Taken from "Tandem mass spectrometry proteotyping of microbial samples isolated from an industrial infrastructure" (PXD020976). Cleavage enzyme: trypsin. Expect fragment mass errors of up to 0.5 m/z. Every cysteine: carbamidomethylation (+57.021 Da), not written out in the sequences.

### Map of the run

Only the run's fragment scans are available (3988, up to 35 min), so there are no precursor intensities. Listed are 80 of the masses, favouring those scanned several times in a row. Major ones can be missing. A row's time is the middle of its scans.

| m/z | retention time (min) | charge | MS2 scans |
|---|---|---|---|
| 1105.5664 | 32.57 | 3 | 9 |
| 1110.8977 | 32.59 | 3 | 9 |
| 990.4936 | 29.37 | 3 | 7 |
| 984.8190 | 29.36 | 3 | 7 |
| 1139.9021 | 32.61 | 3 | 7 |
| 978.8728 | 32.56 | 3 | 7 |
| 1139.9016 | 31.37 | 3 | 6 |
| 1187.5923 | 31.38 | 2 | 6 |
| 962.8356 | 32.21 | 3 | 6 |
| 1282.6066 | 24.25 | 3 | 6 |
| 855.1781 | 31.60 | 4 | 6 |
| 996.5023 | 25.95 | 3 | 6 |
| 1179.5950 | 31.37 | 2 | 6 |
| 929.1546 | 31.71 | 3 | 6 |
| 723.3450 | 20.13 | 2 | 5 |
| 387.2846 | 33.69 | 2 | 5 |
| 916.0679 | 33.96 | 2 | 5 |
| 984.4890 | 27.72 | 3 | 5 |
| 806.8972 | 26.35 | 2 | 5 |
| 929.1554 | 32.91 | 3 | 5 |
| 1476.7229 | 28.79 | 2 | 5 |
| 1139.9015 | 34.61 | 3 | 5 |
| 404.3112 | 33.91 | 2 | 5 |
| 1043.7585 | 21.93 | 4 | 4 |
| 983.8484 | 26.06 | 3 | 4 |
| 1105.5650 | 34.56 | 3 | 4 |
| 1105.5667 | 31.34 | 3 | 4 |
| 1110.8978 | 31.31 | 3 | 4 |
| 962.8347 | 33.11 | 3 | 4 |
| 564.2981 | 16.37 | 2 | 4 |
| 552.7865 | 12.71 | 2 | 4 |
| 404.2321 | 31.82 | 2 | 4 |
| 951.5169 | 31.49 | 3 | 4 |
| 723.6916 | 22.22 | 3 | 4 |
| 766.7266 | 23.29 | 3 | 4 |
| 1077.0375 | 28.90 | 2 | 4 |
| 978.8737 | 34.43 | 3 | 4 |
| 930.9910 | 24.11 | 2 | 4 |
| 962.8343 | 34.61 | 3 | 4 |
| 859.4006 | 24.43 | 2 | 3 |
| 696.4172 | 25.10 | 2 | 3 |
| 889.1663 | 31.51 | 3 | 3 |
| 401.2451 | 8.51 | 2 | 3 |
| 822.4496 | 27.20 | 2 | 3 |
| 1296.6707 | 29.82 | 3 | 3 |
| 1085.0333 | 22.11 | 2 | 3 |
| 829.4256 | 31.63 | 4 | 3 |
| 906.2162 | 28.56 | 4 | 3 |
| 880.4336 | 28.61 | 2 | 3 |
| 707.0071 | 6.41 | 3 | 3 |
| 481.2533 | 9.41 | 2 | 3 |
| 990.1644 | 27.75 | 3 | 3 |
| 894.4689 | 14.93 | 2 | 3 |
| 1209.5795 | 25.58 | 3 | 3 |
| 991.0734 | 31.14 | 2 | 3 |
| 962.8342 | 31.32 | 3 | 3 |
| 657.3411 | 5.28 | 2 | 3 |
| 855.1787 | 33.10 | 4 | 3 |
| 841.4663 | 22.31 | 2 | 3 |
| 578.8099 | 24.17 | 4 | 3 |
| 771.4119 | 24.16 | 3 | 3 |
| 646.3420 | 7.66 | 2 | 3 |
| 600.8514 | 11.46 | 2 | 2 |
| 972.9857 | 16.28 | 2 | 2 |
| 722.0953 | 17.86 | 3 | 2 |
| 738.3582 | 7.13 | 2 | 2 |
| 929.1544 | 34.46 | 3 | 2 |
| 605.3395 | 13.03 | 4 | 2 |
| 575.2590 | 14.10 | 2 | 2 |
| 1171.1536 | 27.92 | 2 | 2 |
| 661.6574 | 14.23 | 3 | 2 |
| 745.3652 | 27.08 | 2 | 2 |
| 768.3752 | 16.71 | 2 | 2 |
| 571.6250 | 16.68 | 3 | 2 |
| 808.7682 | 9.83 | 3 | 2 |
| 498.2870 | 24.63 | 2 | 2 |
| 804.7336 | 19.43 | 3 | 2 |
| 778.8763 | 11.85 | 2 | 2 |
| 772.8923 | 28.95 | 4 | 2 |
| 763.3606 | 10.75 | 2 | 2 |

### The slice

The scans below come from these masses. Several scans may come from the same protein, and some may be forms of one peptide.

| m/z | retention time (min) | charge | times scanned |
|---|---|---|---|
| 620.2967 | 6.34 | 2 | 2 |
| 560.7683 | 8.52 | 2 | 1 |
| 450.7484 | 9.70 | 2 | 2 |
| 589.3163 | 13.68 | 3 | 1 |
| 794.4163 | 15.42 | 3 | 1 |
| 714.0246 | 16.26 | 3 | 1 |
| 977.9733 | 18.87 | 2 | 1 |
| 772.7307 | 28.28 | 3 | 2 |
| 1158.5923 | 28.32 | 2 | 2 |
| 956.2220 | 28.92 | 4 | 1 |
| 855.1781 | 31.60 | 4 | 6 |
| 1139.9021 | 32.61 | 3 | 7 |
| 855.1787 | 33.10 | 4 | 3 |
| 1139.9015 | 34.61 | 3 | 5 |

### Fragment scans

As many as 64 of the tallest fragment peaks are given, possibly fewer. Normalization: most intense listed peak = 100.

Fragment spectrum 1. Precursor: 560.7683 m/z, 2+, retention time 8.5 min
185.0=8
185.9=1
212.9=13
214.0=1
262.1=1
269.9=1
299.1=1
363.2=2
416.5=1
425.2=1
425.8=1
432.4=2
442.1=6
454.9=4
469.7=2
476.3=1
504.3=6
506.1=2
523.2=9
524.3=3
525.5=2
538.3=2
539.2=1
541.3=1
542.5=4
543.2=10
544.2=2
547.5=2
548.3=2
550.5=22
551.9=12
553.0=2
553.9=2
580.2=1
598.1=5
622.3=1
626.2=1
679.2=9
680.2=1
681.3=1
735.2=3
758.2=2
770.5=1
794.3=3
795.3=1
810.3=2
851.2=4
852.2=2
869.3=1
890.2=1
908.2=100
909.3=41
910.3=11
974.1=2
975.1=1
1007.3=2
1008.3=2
Labelled peaks:
  185.0 a(2)
  212.9 b(2)
  363.2 y(3)
  442.1 b(5)
  504.3 y(10) 2+
  523.2 y(4)
  524.3 y(4) isotope
  551.9 precursor-H2O 2+
  598.1 b(7)
  679.2 y(6)
  680.2 y(6) isotope
  758.2 b(8)
  794.3 y(7)
  795.3 y(7) isotope
  851.2 y(8)
  852.2 y(8) isotope
  908.2 y(9)
  909.3 y(9) isotope
  1007.3 y(10)
Putative peptide: IVGGDGVCTDK
Estimated confidence: 99%
Other contenders: none close

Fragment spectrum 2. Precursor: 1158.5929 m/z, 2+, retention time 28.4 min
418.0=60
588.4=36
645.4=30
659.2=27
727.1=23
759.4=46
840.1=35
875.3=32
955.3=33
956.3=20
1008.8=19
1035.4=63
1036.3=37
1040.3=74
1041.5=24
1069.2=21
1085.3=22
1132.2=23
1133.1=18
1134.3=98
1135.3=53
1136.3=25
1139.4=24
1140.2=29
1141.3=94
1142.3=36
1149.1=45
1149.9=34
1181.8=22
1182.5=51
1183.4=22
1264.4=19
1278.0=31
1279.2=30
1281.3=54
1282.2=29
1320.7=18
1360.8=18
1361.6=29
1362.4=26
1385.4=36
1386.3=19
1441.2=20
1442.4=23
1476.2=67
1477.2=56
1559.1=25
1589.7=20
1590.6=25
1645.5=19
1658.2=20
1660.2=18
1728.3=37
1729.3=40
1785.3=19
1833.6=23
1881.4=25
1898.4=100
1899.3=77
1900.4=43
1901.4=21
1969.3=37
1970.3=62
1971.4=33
Labelled peaks:
  418.0 y(4)
  588.4 y(6)
  659.2 y(7)
  727.1 b(8)
  840.1 b(9)
  875.3 y(9)
  955.3 b(10)
  956.3 b(10) isotope
  1008.8 y(20) 2+
  1035.4 y(10)
  1036.3 y(10) isotope
  1069.2 b(11)
  1134.3 y(11)
  1135.3 y(11) isotope
  1149.1 precursor-H2O 2+
  1182.5 b(12)
  1183.4 b(12) isotope
  1264.4 b(13)-NH3
  1281.3 b(13)
  1282.2 b(13) isotope
  1361.6 y(13)
  1362.4 y(13) isotope
  1589.7 y(15)
  1590.6 y(15) isotope
Putative peptide: VAELAGDAIDNIVCSEAGLALSK
Estimated confidence: 99%
Other contenders: none close

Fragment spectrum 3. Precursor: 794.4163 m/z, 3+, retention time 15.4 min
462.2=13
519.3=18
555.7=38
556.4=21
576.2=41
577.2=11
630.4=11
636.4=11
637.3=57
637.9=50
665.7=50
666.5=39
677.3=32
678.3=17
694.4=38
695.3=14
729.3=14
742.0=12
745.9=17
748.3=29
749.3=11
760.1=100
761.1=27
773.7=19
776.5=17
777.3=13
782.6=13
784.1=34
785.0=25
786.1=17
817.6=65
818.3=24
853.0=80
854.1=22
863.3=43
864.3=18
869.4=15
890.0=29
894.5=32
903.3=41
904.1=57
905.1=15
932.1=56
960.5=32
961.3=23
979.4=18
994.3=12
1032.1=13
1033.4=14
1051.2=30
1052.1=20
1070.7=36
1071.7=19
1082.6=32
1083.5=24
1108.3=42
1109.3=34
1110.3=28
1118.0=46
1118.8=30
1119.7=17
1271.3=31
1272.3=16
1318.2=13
Labelled peaks:
  462.2 y(4)
  519.3 y(5)
  555.7 b(10) 2+
  576.2 y(6)
  577.2 y(6) isotope
  636.4 y(13) 2+
  637.3 b(11) 2+
  665.7 b(12) 2+
  677.3 y(7)
  678.3 y(7) isotope
  694.4 b(13) 2+
  745.9 b(22) 3+
  748.3 y(8)
  749.3 y(8) isotope
  760.1 b(14) 2+
  817.6 b(15) 2+
  853.0 b(16) 2+
  863.3 y(9)
  864.3 y(9) isotope
  903.3 b(17) 2+
  932.1 b(18) 2+
  960.5 b(19) 2+
  979.4 b(9)
  994.3 y(10)
  1051.2 y(11)
  1052.1 y(11) isotope
  1070.7 y(21) 2+
  1082.6 b(21) 2+
  1108.3 y(12)
  1109.3 y(12) isotope
  1118.0 b(22) 2+
  1271.3 y(13)
  1272.3 y(13) isotope
Putative peptide: IKGKKPDVIMYGGMDATGGPFAK
Estimated confidence: 99%
Other contenders: none close

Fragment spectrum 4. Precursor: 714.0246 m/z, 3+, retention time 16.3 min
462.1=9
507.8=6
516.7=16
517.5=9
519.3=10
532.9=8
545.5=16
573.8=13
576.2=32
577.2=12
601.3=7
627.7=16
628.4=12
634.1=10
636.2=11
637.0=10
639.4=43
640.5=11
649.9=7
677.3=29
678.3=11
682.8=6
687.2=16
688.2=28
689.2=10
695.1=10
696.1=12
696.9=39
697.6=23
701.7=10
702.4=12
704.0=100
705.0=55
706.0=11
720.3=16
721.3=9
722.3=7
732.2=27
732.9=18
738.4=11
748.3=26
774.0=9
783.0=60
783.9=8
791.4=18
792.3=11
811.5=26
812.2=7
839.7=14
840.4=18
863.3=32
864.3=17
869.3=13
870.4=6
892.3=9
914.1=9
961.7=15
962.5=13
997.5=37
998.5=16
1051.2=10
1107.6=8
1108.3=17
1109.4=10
Against scan 3, this peptide measures about 241.18 Da lighter. The peaks in common include that scan's y(4), y(5), y(6), y(7), y(8), y(9), y(12) and y(13) 2+. Moved by the same mass, divided by the ion's charge: scan 3's b(9) to 738.4 (b(7) here), b(13) 2+ to 573.8 (b(11) 2+ here), b(14) 2+ to 639.4 (b(12) 2+ here), b(15) 2+ to 696.9 (b(13) 2+ here), b(16) 2+ to 732.2 (b(14) 2+ here).
Labelled peaks:
  462.1 y(4)
  519.3 y(5)
  573.8 b(11) 2+
  576.2 y(6)
  577.2 y(6) isotope
  636.2 y(13) 2+
  639.4 b(12) 2+
  677.3 y(7)
  678.3 y(7) isotope
  696.9 b(13) 2+
  701.7 y(14) 2+
  732.2 b(14) 2+
  738.4 b(7)
  748.3 y(8)
  783.0 b(15) 2+
  811.5 b(16) 2+
  839.7 b(17) 2+
  863.3 y(9)
  864.3 y(9) isotope
  997.5 b(20) 2+
  1108.3 y(12)
  1109.4 y(12) isotope
Putative peptide: GKKPDVIMYGGMDATGGPFAK
Estimated confidence: 99%
Other contenders: none close

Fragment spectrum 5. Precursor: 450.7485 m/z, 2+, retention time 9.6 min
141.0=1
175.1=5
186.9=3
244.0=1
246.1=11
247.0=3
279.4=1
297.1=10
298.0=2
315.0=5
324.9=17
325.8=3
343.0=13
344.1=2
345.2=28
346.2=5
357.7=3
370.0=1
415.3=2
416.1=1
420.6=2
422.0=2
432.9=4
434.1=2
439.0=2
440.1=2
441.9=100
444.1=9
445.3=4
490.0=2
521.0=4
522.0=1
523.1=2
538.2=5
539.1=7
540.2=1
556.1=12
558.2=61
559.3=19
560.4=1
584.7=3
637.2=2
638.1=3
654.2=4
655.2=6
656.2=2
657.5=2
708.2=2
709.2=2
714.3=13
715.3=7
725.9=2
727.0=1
Labelled peaks:
  175.1 y(1)
  186.9 b(2)
  246.1 y(2)
  315.0 a(4)
  343.0 b(4)
  345.2 y(3)
  357.7 y(7) 2+
  415.3 y(8) 2+
  441.9 precursor-H2O 2+
  444.1 y(4)
  538.2 b(6)-H2O
  539.1 b(6)-NH3
  556.1 b(6)
  558.2 y(5)
  559.3 y(5) isotope
  655.2 b(7)
  656.2 b(7) isotope
  708.2 b(8)-H2O
  714.3 y(7)
  715.3 y(7) isotope
Putative peptide: ADGVNVVAR
Estimated confidence: 99%
Other contenders: none close

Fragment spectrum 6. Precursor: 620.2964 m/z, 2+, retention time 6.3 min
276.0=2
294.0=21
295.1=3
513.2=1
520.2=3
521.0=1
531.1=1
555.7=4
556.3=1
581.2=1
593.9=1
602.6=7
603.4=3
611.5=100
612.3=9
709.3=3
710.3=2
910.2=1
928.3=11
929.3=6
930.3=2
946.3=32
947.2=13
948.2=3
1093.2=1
Labelled peaks:
  276.0 y(2)-H2O
  294.0 y(2)
  513.2 b(5)-H2O
  520.2 y(9) 2+
  531.1 b(5)
  555.7 y(10) 2+
  611.5 precursor-H2O 2+
  709.3 y(6)
  928.3 b(9)-H2O
  946.3 b(9)
  947.2 b(9) isotope
Putative peptide: EATNDKATDFK
Estimated confidence: 99%
Other contenders: none close

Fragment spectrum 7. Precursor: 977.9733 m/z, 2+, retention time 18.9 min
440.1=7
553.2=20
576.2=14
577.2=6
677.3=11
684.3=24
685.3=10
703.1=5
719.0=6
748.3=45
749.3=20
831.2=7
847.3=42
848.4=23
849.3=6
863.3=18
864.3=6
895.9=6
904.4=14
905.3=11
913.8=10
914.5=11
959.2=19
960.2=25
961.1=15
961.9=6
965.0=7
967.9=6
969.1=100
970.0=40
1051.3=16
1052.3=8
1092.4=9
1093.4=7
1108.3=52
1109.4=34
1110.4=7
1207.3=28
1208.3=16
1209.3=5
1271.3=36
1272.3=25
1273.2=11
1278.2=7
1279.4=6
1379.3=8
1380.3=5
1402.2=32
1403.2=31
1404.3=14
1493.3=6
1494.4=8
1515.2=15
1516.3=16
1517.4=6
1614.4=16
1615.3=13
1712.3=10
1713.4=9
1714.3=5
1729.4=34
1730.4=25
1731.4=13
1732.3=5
Compared with scan 4, the neutral mass is about 185.12 Da lighter. Recurring here: scan 4's y(6), y(7), y(8), y(9) and y(12). Shifted by that mass: scan 4's b(7) to 553.2 (b(5) here).
Labelled peaks:
  440.1 b(4)
  553.2 b(5)
  576.2 y(6)
  577.2 y(6) isotope
  677.3 y(7)
  684.3 b(6)
  685.3 b(6) isotope
  748.3 y(8)
  749.3 y(8) isotope
  847.3 b(7)
  848.4 b(7) isotope
  863.3 y(9)
  864.3 y(9) isotope
  904.4 b(8)
  913.8 y(18) 2+
  969.1 precursor-H2O 2+
  1051.3 y(11)
  1052.3 y(11) isotope
  1092.4 b(10)
  1093.4 b(10) isotope
  1108.3 y(12)
  1109.4 y(12) isotope
  1207.3 b(11)
  1208.3 b(11) isotope
  1271.3 y(13)
  1272.3 y(13) isotope
  1278.2 b(12)
  1279.4 b(12) isotope
  1379.3 b(13)
  1380.3 b(13) isotope
  1402.2 y(14)
  1403.2 y(14) isotope
  1493.3 b(15)
  1614.4 y(16)
  1615.3 y(16) isotope
  1729.4 y(17)
  1730.4 y(17) isotope
Putative peptide: KPDVIMYGGMDATGGPFAK
Estimated confidence: 99%
Other contenders: none close

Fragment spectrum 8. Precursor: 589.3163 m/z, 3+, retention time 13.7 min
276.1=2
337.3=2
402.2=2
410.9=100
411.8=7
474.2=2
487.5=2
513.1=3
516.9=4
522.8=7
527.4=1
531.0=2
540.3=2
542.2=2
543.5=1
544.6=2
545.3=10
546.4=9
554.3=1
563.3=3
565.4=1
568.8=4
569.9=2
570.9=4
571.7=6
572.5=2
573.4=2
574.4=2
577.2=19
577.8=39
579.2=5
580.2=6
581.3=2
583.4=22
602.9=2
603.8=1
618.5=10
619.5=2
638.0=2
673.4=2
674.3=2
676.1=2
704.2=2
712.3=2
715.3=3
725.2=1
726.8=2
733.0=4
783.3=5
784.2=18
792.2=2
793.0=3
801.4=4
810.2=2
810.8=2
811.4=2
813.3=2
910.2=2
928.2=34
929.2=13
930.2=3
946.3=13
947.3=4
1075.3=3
Labelled peaks:
  337.3 y(6) 2+
  410.9 y(7) 2+
  513.1 b(5)-H2O
  545.3 y(5)
  583.4 precursor-H2O 3+
  618.5 y(11) 2+
  733.0 y(13) 2+
  946.3 b(9)
  947.3 b(9) isotope
Putative peptide: EATNDKATDFKAILTK
Estimated confidence: 99%
Other contenders: none close

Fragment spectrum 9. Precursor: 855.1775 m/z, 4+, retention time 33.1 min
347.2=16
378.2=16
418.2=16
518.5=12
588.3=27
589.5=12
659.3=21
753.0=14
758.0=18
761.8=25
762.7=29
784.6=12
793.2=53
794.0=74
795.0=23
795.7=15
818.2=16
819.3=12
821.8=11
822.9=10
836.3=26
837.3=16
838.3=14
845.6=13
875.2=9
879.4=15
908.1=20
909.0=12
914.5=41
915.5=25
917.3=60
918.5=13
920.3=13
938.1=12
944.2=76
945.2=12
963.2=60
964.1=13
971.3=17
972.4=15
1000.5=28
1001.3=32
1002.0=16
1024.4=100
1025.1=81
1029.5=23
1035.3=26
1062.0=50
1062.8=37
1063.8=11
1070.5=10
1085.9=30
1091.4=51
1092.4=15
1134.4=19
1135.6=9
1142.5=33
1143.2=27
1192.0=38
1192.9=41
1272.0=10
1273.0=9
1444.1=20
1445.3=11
Relative to scan 2, this peptide measures about 1101.51 Da heavier. The peaks in common include scan 2's y(4), y(6), y(7), y(10) and y(11).
Labelled peaks:
  347.2 y(3)
  418.2 y(4)
  518.5 y(10) 2+
  588.3 y(6)
  589.5 y(6) isotope
  659.3 y(7)
  758.0 b(15) 2+
  821.8 b(17) 2+
  917.3 y(18) 2+
  1035.3 y(10)
  1085.9 b(22) 2+
  1134.4 y(11)
  1135.6 y(11) isotope
  1142.5 b(23) 2+
  1192.0 b(24) 2+
  1444.1 b(29) 2+
Putative peptide: IVGGDGVCTDKVAELAGDAIDNIVCSEAGLALSK
Estimated confidence: 90%
Other contenders: none close

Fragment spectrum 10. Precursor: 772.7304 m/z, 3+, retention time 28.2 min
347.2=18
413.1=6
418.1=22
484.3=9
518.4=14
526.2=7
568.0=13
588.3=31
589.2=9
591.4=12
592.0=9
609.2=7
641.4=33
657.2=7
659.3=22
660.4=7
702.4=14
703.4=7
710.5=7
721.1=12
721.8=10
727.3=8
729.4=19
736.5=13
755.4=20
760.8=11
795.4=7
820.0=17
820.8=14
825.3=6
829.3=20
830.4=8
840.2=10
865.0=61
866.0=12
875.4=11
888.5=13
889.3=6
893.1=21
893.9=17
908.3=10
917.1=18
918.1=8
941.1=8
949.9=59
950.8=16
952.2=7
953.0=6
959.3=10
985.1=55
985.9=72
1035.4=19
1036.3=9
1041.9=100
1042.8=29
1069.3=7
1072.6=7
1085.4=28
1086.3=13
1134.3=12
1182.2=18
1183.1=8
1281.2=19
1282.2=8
Same neutral mass as scan 2, at another charge and at about the same time. Recurring here: scan 2's b(8), b(9), b(11), y(4), y(6), y(7), y(9) and y(10).
Labelled peaks:
  347.2 y(3)
  413.1 b(4)
  418.1 y(4)
  484.3 b(5)
  518.4 y(10) 2+
  526.2 b(11)-H2O 2+
  568.0 y(11) 2+
  588.3 y(6)
  589.2 y(6) isotope
  641.4 b(13) 2+
  659.3 y(7)
  660.4 y(7) isotope
  721.8 b(14) 2+
  727.3 b(8)
  795.4 y(15) 2+
  829.3 b(16) 2+
  840.2 b(9)
  865.0 b(17) 2+
  875.4 y(9)
  888.5 y(17) 2+
  917.1 y(18) 2+
  949.9 b(19) 2+
  952.2 y(19) 2+
  985.9 b(20) 2+
  1035.4 y(10)
  1036.3 y(10) isotope
  1041.9 b(21) 2+
  1069.3 b(11)
  1085.4 b(22) 2+
Putative peptide: VAELAGDAIDNIVCSEAGLALSK
Estimated confidence: 99%
Other contenders: none close

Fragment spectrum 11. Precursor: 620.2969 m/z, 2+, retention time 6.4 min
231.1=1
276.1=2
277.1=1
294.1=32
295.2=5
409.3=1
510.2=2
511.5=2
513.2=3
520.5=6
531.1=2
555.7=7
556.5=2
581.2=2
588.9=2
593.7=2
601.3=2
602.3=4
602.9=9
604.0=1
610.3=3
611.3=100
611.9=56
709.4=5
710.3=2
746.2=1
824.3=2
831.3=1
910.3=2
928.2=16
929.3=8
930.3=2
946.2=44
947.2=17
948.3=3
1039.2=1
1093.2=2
Same precursor as scan 6 and at about the same time. The peaks in common include that scan's b(5), b(9), y(2), y(6), y(9) 2+ and y(10) 2+.
Labelled peaks:
  276.1 y(2)-H2O
  294.1 y(2)
  510.2 y(4)
  513.2 b(5)-H2O
  520.5 y(9) 2+
  531.1 b(5)
  555.7 y(10) 2+
  611.3 precursor-H2O 2+
  709.4 y(6)
  710.3 y(6) isotope
  831.3 b(8)
  928.2 b(9)-H2O
  946.2 b(9)
  947.2 b(9) isotope
Putative peptide: EATNDKATDFK
Estimated confidence: 99%
Other contenders: none close

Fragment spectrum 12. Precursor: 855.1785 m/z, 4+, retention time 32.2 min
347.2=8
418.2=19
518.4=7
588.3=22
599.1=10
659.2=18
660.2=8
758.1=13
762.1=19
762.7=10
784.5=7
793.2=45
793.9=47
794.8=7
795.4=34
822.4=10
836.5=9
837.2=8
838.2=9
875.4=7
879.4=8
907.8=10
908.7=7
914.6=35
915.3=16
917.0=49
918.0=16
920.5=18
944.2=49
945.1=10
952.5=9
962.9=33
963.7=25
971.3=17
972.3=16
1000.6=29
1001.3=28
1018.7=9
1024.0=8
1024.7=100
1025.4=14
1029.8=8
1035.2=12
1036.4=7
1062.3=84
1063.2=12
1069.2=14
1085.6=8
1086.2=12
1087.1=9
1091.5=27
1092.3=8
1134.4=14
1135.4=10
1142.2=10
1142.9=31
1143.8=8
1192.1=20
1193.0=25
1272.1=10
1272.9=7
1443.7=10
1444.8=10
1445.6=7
The same precursor as scan 9. Recurring here: scan 9's b(24) 2+, y(3), y(4), y(6), y(7), y(10) 2+, y(11) and y(18) 2+.
Labelled peaks:
  347.2 y(3)
  418.2 y(4)
  518.4 y(10) 2+
  588.3 y(6)
  659.2 y(7)
  660.2 y(7) isotope
  758.1 b(15) 2+ or b(8)
  793.2 b(16) 2+
  795.4 y(15) 2+
  875.4 y(9)
  914.6 b(19) 2+
  917.0 y(18) 2+
  952.5 y(19) 2+
  962.9 b(20)-H2O 2+ or b(20)-NH3 2+
  971.3 b(20) 2+
  1069.2 y(32) 3+
  1085.6 b(11)-NH3
  1086.2 b(22) 2+
  1134.4 y(11)
  1135.4 y(11) isotope
  1142.9 b(23) 2+
  1192.1 b(24) 2+
  1272.1 b(25) 2+
Putative peptide: IVGGDGVCTDKVAELAGDAIDNIVCSEAGLALSK
Estimated confidence: 99%
Other contenders: none close

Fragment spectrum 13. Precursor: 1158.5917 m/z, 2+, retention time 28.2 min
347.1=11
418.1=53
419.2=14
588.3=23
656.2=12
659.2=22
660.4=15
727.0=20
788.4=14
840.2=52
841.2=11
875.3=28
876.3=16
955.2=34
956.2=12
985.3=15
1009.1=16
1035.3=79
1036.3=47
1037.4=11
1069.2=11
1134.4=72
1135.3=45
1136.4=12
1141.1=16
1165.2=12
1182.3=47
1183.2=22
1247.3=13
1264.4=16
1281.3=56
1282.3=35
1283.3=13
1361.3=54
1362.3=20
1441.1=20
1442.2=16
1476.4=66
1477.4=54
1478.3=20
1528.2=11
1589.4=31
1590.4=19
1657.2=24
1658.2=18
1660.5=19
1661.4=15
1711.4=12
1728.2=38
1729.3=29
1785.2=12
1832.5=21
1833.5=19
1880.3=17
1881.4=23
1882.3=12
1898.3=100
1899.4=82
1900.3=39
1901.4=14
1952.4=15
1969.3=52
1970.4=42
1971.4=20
Same neutral mass as scan 10, in a different charge state and at about the same time. Shared peaks include scan 10's b(9), b(11), y(3), y(4), y(6), y(7), y(9) and y(10).
Labelled peaks:
  347.1 y(3)
  418.1 y(4)
  419.2 y(4) isotope
  588.3 y(6)
  656.2 b(7)
  659.2 y(7)
  727.0 b(8)
  788.4 y(8)
  840.2 b(9)
  841.2 b(9) isotope
  875.3 y(9)
  876.3 y(9) isotope
  955.2 b(10)
  956.2 b(10) isotope
  1009.1 y(20) 2+
  1035.3 y(10)
  1036.3 y(10) isotope
  1069.2 b(11)
  1134.4 y(11)
  1135.3 y(11) isotope
  1182.3 b(12)
  1183.2 b(12) isotope
  1247.3 y(12)
  1264.4 b(13)-NH3
  1281.3 b(13)
  1282.3 b(13) isotope
  1361.3 y(13)
  1362.3 y(13) isotope
  1476.4 y(14)
  1477.4 y(14) isotope
  1589.4 y(15)
  1590.4 y(15) isotope
  1660.5 y(16)
  1661.4 y(16) isotope
  1832.5 y(18)
  1833.5 y(18) isotope
Putative peptide: VAELAGDAIDNIVCSEAGLALSK
Estimated confidence: 99%
Other contenders: none close

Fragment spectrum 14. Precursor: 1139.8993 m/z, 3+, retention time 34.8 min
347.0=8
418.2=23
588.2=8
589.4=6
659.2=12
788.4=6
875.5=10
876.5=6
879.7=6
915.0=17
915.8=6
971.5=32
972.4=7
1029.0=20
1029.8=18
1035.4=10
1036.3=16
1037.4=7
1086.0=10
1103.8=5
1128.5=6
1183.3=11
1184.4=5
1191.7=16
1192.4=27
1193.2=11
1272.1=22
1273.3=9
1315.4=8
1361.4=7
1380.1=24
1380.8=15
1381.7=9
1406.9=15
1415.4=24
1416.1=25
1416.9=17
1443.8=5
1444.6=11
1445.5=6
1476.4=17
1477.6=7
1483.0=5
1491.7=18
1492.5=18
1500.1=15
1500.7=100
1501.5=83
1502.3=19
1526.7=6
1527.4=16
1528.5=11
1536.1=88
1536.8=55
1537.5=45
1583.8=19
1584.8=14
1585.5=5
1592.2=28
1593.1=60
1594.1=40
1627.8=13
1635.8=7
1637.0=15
Same neutral mass as scan 9, at another charge, but 2 min later. Recurring here: that scan's b(22) 2+, b(24) 2+, b(29) 2+, y(3), y(4), y(6), y(7) and y(10).
Labelled peaks:
  347.0 y(3)
  418.2 y(4)
  588.2 y(6)
  659.2 y(7)
  788.4 y(8)
  875.5 y(9)
  876.5 y(9) isotope
  915.0 b(19) 2+
  971.5 b(20) 2+
  1029.0 b(21) 2+
  1035.4 y(10)
  1086.0 b(22) 2+
  1192.4 b(24) 2+
  1272.1 b(25) 2+
  1380.1 b(27) 2+
  1406.9 b(28)-H2O 2+
  1416.1 b(28) 2+
  1444.6 b(29) 2+
  1491.7 b(30)-H2O 2+
  1500.7 b(30) 2+
  1527.4 b(31)-H2O 2+
  1536.1 b(31) 2+
  1537.5 y(30)-H2O 2+
  1583.8 b(32)-H2O 2+
  1593.1 b(32) 2+
Putative peptide: IVGGDGVCTDKVAELAGDAIDNIVCSEAGLALSK
Estimated confidence: 90%
Other contenders: none close

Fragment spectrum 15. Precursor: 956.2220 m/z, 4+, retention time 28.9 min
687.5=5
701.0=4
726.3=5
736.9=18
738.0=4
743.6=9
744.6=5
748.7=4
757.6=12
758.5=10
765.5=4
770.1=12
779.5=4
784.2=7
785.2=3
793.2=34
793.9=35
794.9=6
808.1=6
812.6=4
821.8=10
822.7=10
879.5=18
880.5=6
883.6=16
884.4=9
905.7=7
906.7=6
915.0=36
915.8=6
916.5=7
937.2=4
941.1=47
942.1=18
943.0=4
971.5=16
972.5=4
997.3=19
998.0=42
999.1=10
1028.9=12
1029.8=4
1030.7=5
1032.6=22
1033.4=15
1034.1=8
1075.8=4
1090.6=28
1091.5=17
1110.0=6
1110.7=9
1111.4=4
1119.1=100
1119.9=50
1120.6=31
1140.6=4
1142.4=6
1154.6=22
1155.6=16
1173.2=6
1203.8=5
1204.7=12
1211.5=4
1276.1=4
Relative to scan 12, this peptide measures about 404.17 Da heavier. Shared peaks include scan 12's b(19) 2+ and b(20) 2+. Moved by the same mass, divided by the ion's charge: scan 12's y(15) 2+ to 997.3 (y(18) 2+ here), y(18) 2+ to 1119.1 (y(21) 2+ here), y(19) 2+ to 1154.6 (y(22) 2+ here).
Labelled peaks:
  770.1 y(14) 2+ or y(22) 3+
  821.8 b(17) 2+
  879.5 b(18) 2+
  883.6 y(16) 2+
  915.0 b(19) 2+
  941.1 y(17) 2+
  971.5 b(20) 2+
  997.3 y(18) 2+
  1028.9 b(21) 2+
  1090.6 y(20) 2+
  1119.1 y(21) 2+
  1154.6 y(22) 2+
Putative peptide: IVGGDGVCTDKVAELAGDAIDNIVCSEAGLALSKM(ox)EK
Estimated confidence: 90%
Other contenders: none close

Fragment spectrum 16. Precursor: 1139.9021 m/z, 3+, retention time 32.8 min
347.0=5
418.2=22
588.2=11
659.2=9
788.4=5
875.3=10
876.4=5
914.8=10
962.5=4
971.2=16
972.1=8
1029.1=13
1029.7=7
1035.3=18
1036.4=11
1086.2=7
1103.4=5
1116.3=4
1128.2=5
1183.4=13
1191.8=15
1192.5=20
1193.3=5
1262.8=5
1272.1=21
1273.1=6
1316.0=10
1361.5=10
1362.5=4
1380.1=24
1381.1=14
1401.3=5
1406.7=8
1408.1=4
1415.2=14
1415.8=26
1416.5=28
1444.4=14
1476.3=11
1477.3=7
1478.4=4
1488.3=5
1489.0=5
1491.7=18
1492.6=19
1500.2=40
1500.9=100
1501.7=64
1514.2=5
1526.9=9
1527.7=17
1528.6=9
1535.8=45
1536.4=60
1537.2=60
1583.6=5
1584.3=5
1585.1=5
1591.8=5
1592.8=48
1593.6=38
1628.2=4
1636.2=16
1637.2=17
The same neutral mass as scan 12, in a different charge state. Recurring here: that scan's b(22) 2+, b(24) 2+, b(25) 2+, y(3), y(4), y(6), y(7) and y(9).
Labelled peaks:
  347.0 y(3)
  418.2 y(4)
  588.2 y(6)
  659.2 y(7)
  788.4 y(8)
  875.3 y(9)
  876.4 y(9) isotope
  914.8 b(19) 2+
  962.5 b(20)-H2O 2+
  971.2 b(20) 2+
  1029.1 b(21) 2+
  1035.3 y(10)
  1036.4 y(10) isotope
  1086.2 b(22) 2+
  1116.3 y(11)-H2O
  1192.5 b(24) 2+
  1272.1 b(25) 2+
  1316.0 b(26) 2+
  1361.5 y(13)
  1362.5 y(13) isotope
  1380.1 b(27) 2+
  1406.7 b(28)-H2O 2+
  1415.8 b(28) 2+
  1444.4 b(29) 2+
  1491.7 b(30)-H2O 2+
  1500.9 b(30) 2+
  1527.7 b(31)-NH3 2+ or b(31)-H2O 2+
  1536.4 b(31) 2+
  1583.6 b(32)-H2O 2+
  1592.8 b(32) 2+
  1636.2 b(33) 2+
Putative peptide: IVGGDGVCTDKVAELAGDAIDNIVCSEAGLALSK
Estimated confidence: 99%
Other contenders: none close

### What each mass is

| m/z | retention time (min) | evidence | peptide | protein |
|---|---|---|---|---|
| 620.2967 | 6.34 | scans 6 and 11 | EATNDKATDFK | ABC transporter substrate-binding protein (A0A7X2HM36) |
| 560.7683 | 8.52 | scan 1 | IVGGDGVCTDK | ABC transporter substrate-binding protein (A0A7X2HM36) |
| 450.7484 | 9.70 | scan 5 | ADGVNVVAR | ABC transporter substrate-binding protein (A0A7X2HM36) |
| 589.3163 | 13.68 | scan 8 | EATNDKATDFKAILTK | ABC transporter substrate-binding protein (A0A7X2HM36) |
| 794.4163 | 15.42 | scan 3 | IKGKKPDVIMYGGMDATGGPFAK | ABC transporter substrate-binding protein (A0A7X2HM36) |
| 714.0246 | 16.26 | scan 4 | GKKPDVIMYGGMDATGGPFAK | ABC transporter substrate-binding protein (A0A7X2HM36) |
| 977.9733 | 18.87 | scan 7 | KPDVIMYGGMDATGGPFAK | ABC transporter substrate-binding protein (A0A7X2HM36) |
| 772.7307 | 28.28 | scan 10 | VAELAGDAIDNIVCSEAGLALSK | ABC transporter substrate-binding protein (A0A7X2HM36) |
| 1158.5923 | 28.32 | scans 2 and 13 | VAELAGDAIDNIVCSEAGLALSK | ABC transporter substrate-binding protein (A0A7X2HM36) |
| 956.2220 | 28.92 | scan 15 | IVGGDGVCTDKVAELAGDAIDNIVCSEAGLALSKM(ox)EK | ABC transporter substrate-binding protein (A0A7X2HM36) |
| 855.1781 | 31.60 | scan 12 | IVGGDGVCTDKVAELAGDAIDNIVCSEAGLALSK | ABC transporter substrate-binding protein (A0A7X2HM36) |
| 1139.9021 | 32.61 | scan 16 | IVGGDGVCTDKVAELAGDAIDNIVCSEAGLALSK | ABC transporter substrate-binding protein (A0A7X2HM36) |
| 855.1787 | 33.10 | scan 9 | IVGGDGVCTDKVAELAGDAIDNIVCSEAGLALSK | ABC transporter substrate-binding protein (A0A7X2HM36) |
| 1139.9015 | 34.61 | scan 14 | IVGGDGVCTDKVAELAGDAIDNIVCSEAGLALSK | ABC transporter substrate-binding protein (A0A7X2HM36) |

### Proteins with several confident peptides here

- Scans 1, 2, 3, 4, 5, 6, 7, 8, 9, 10, 11, 12, 13, 14, 15 and 16: 10 peptides of ABC transporter substrate-binding protein (GJQ57_10240, A0A7X2HM36, Ralstonia pickettii). These scans cover residues 216-263 and 274-310 of its 402 residues.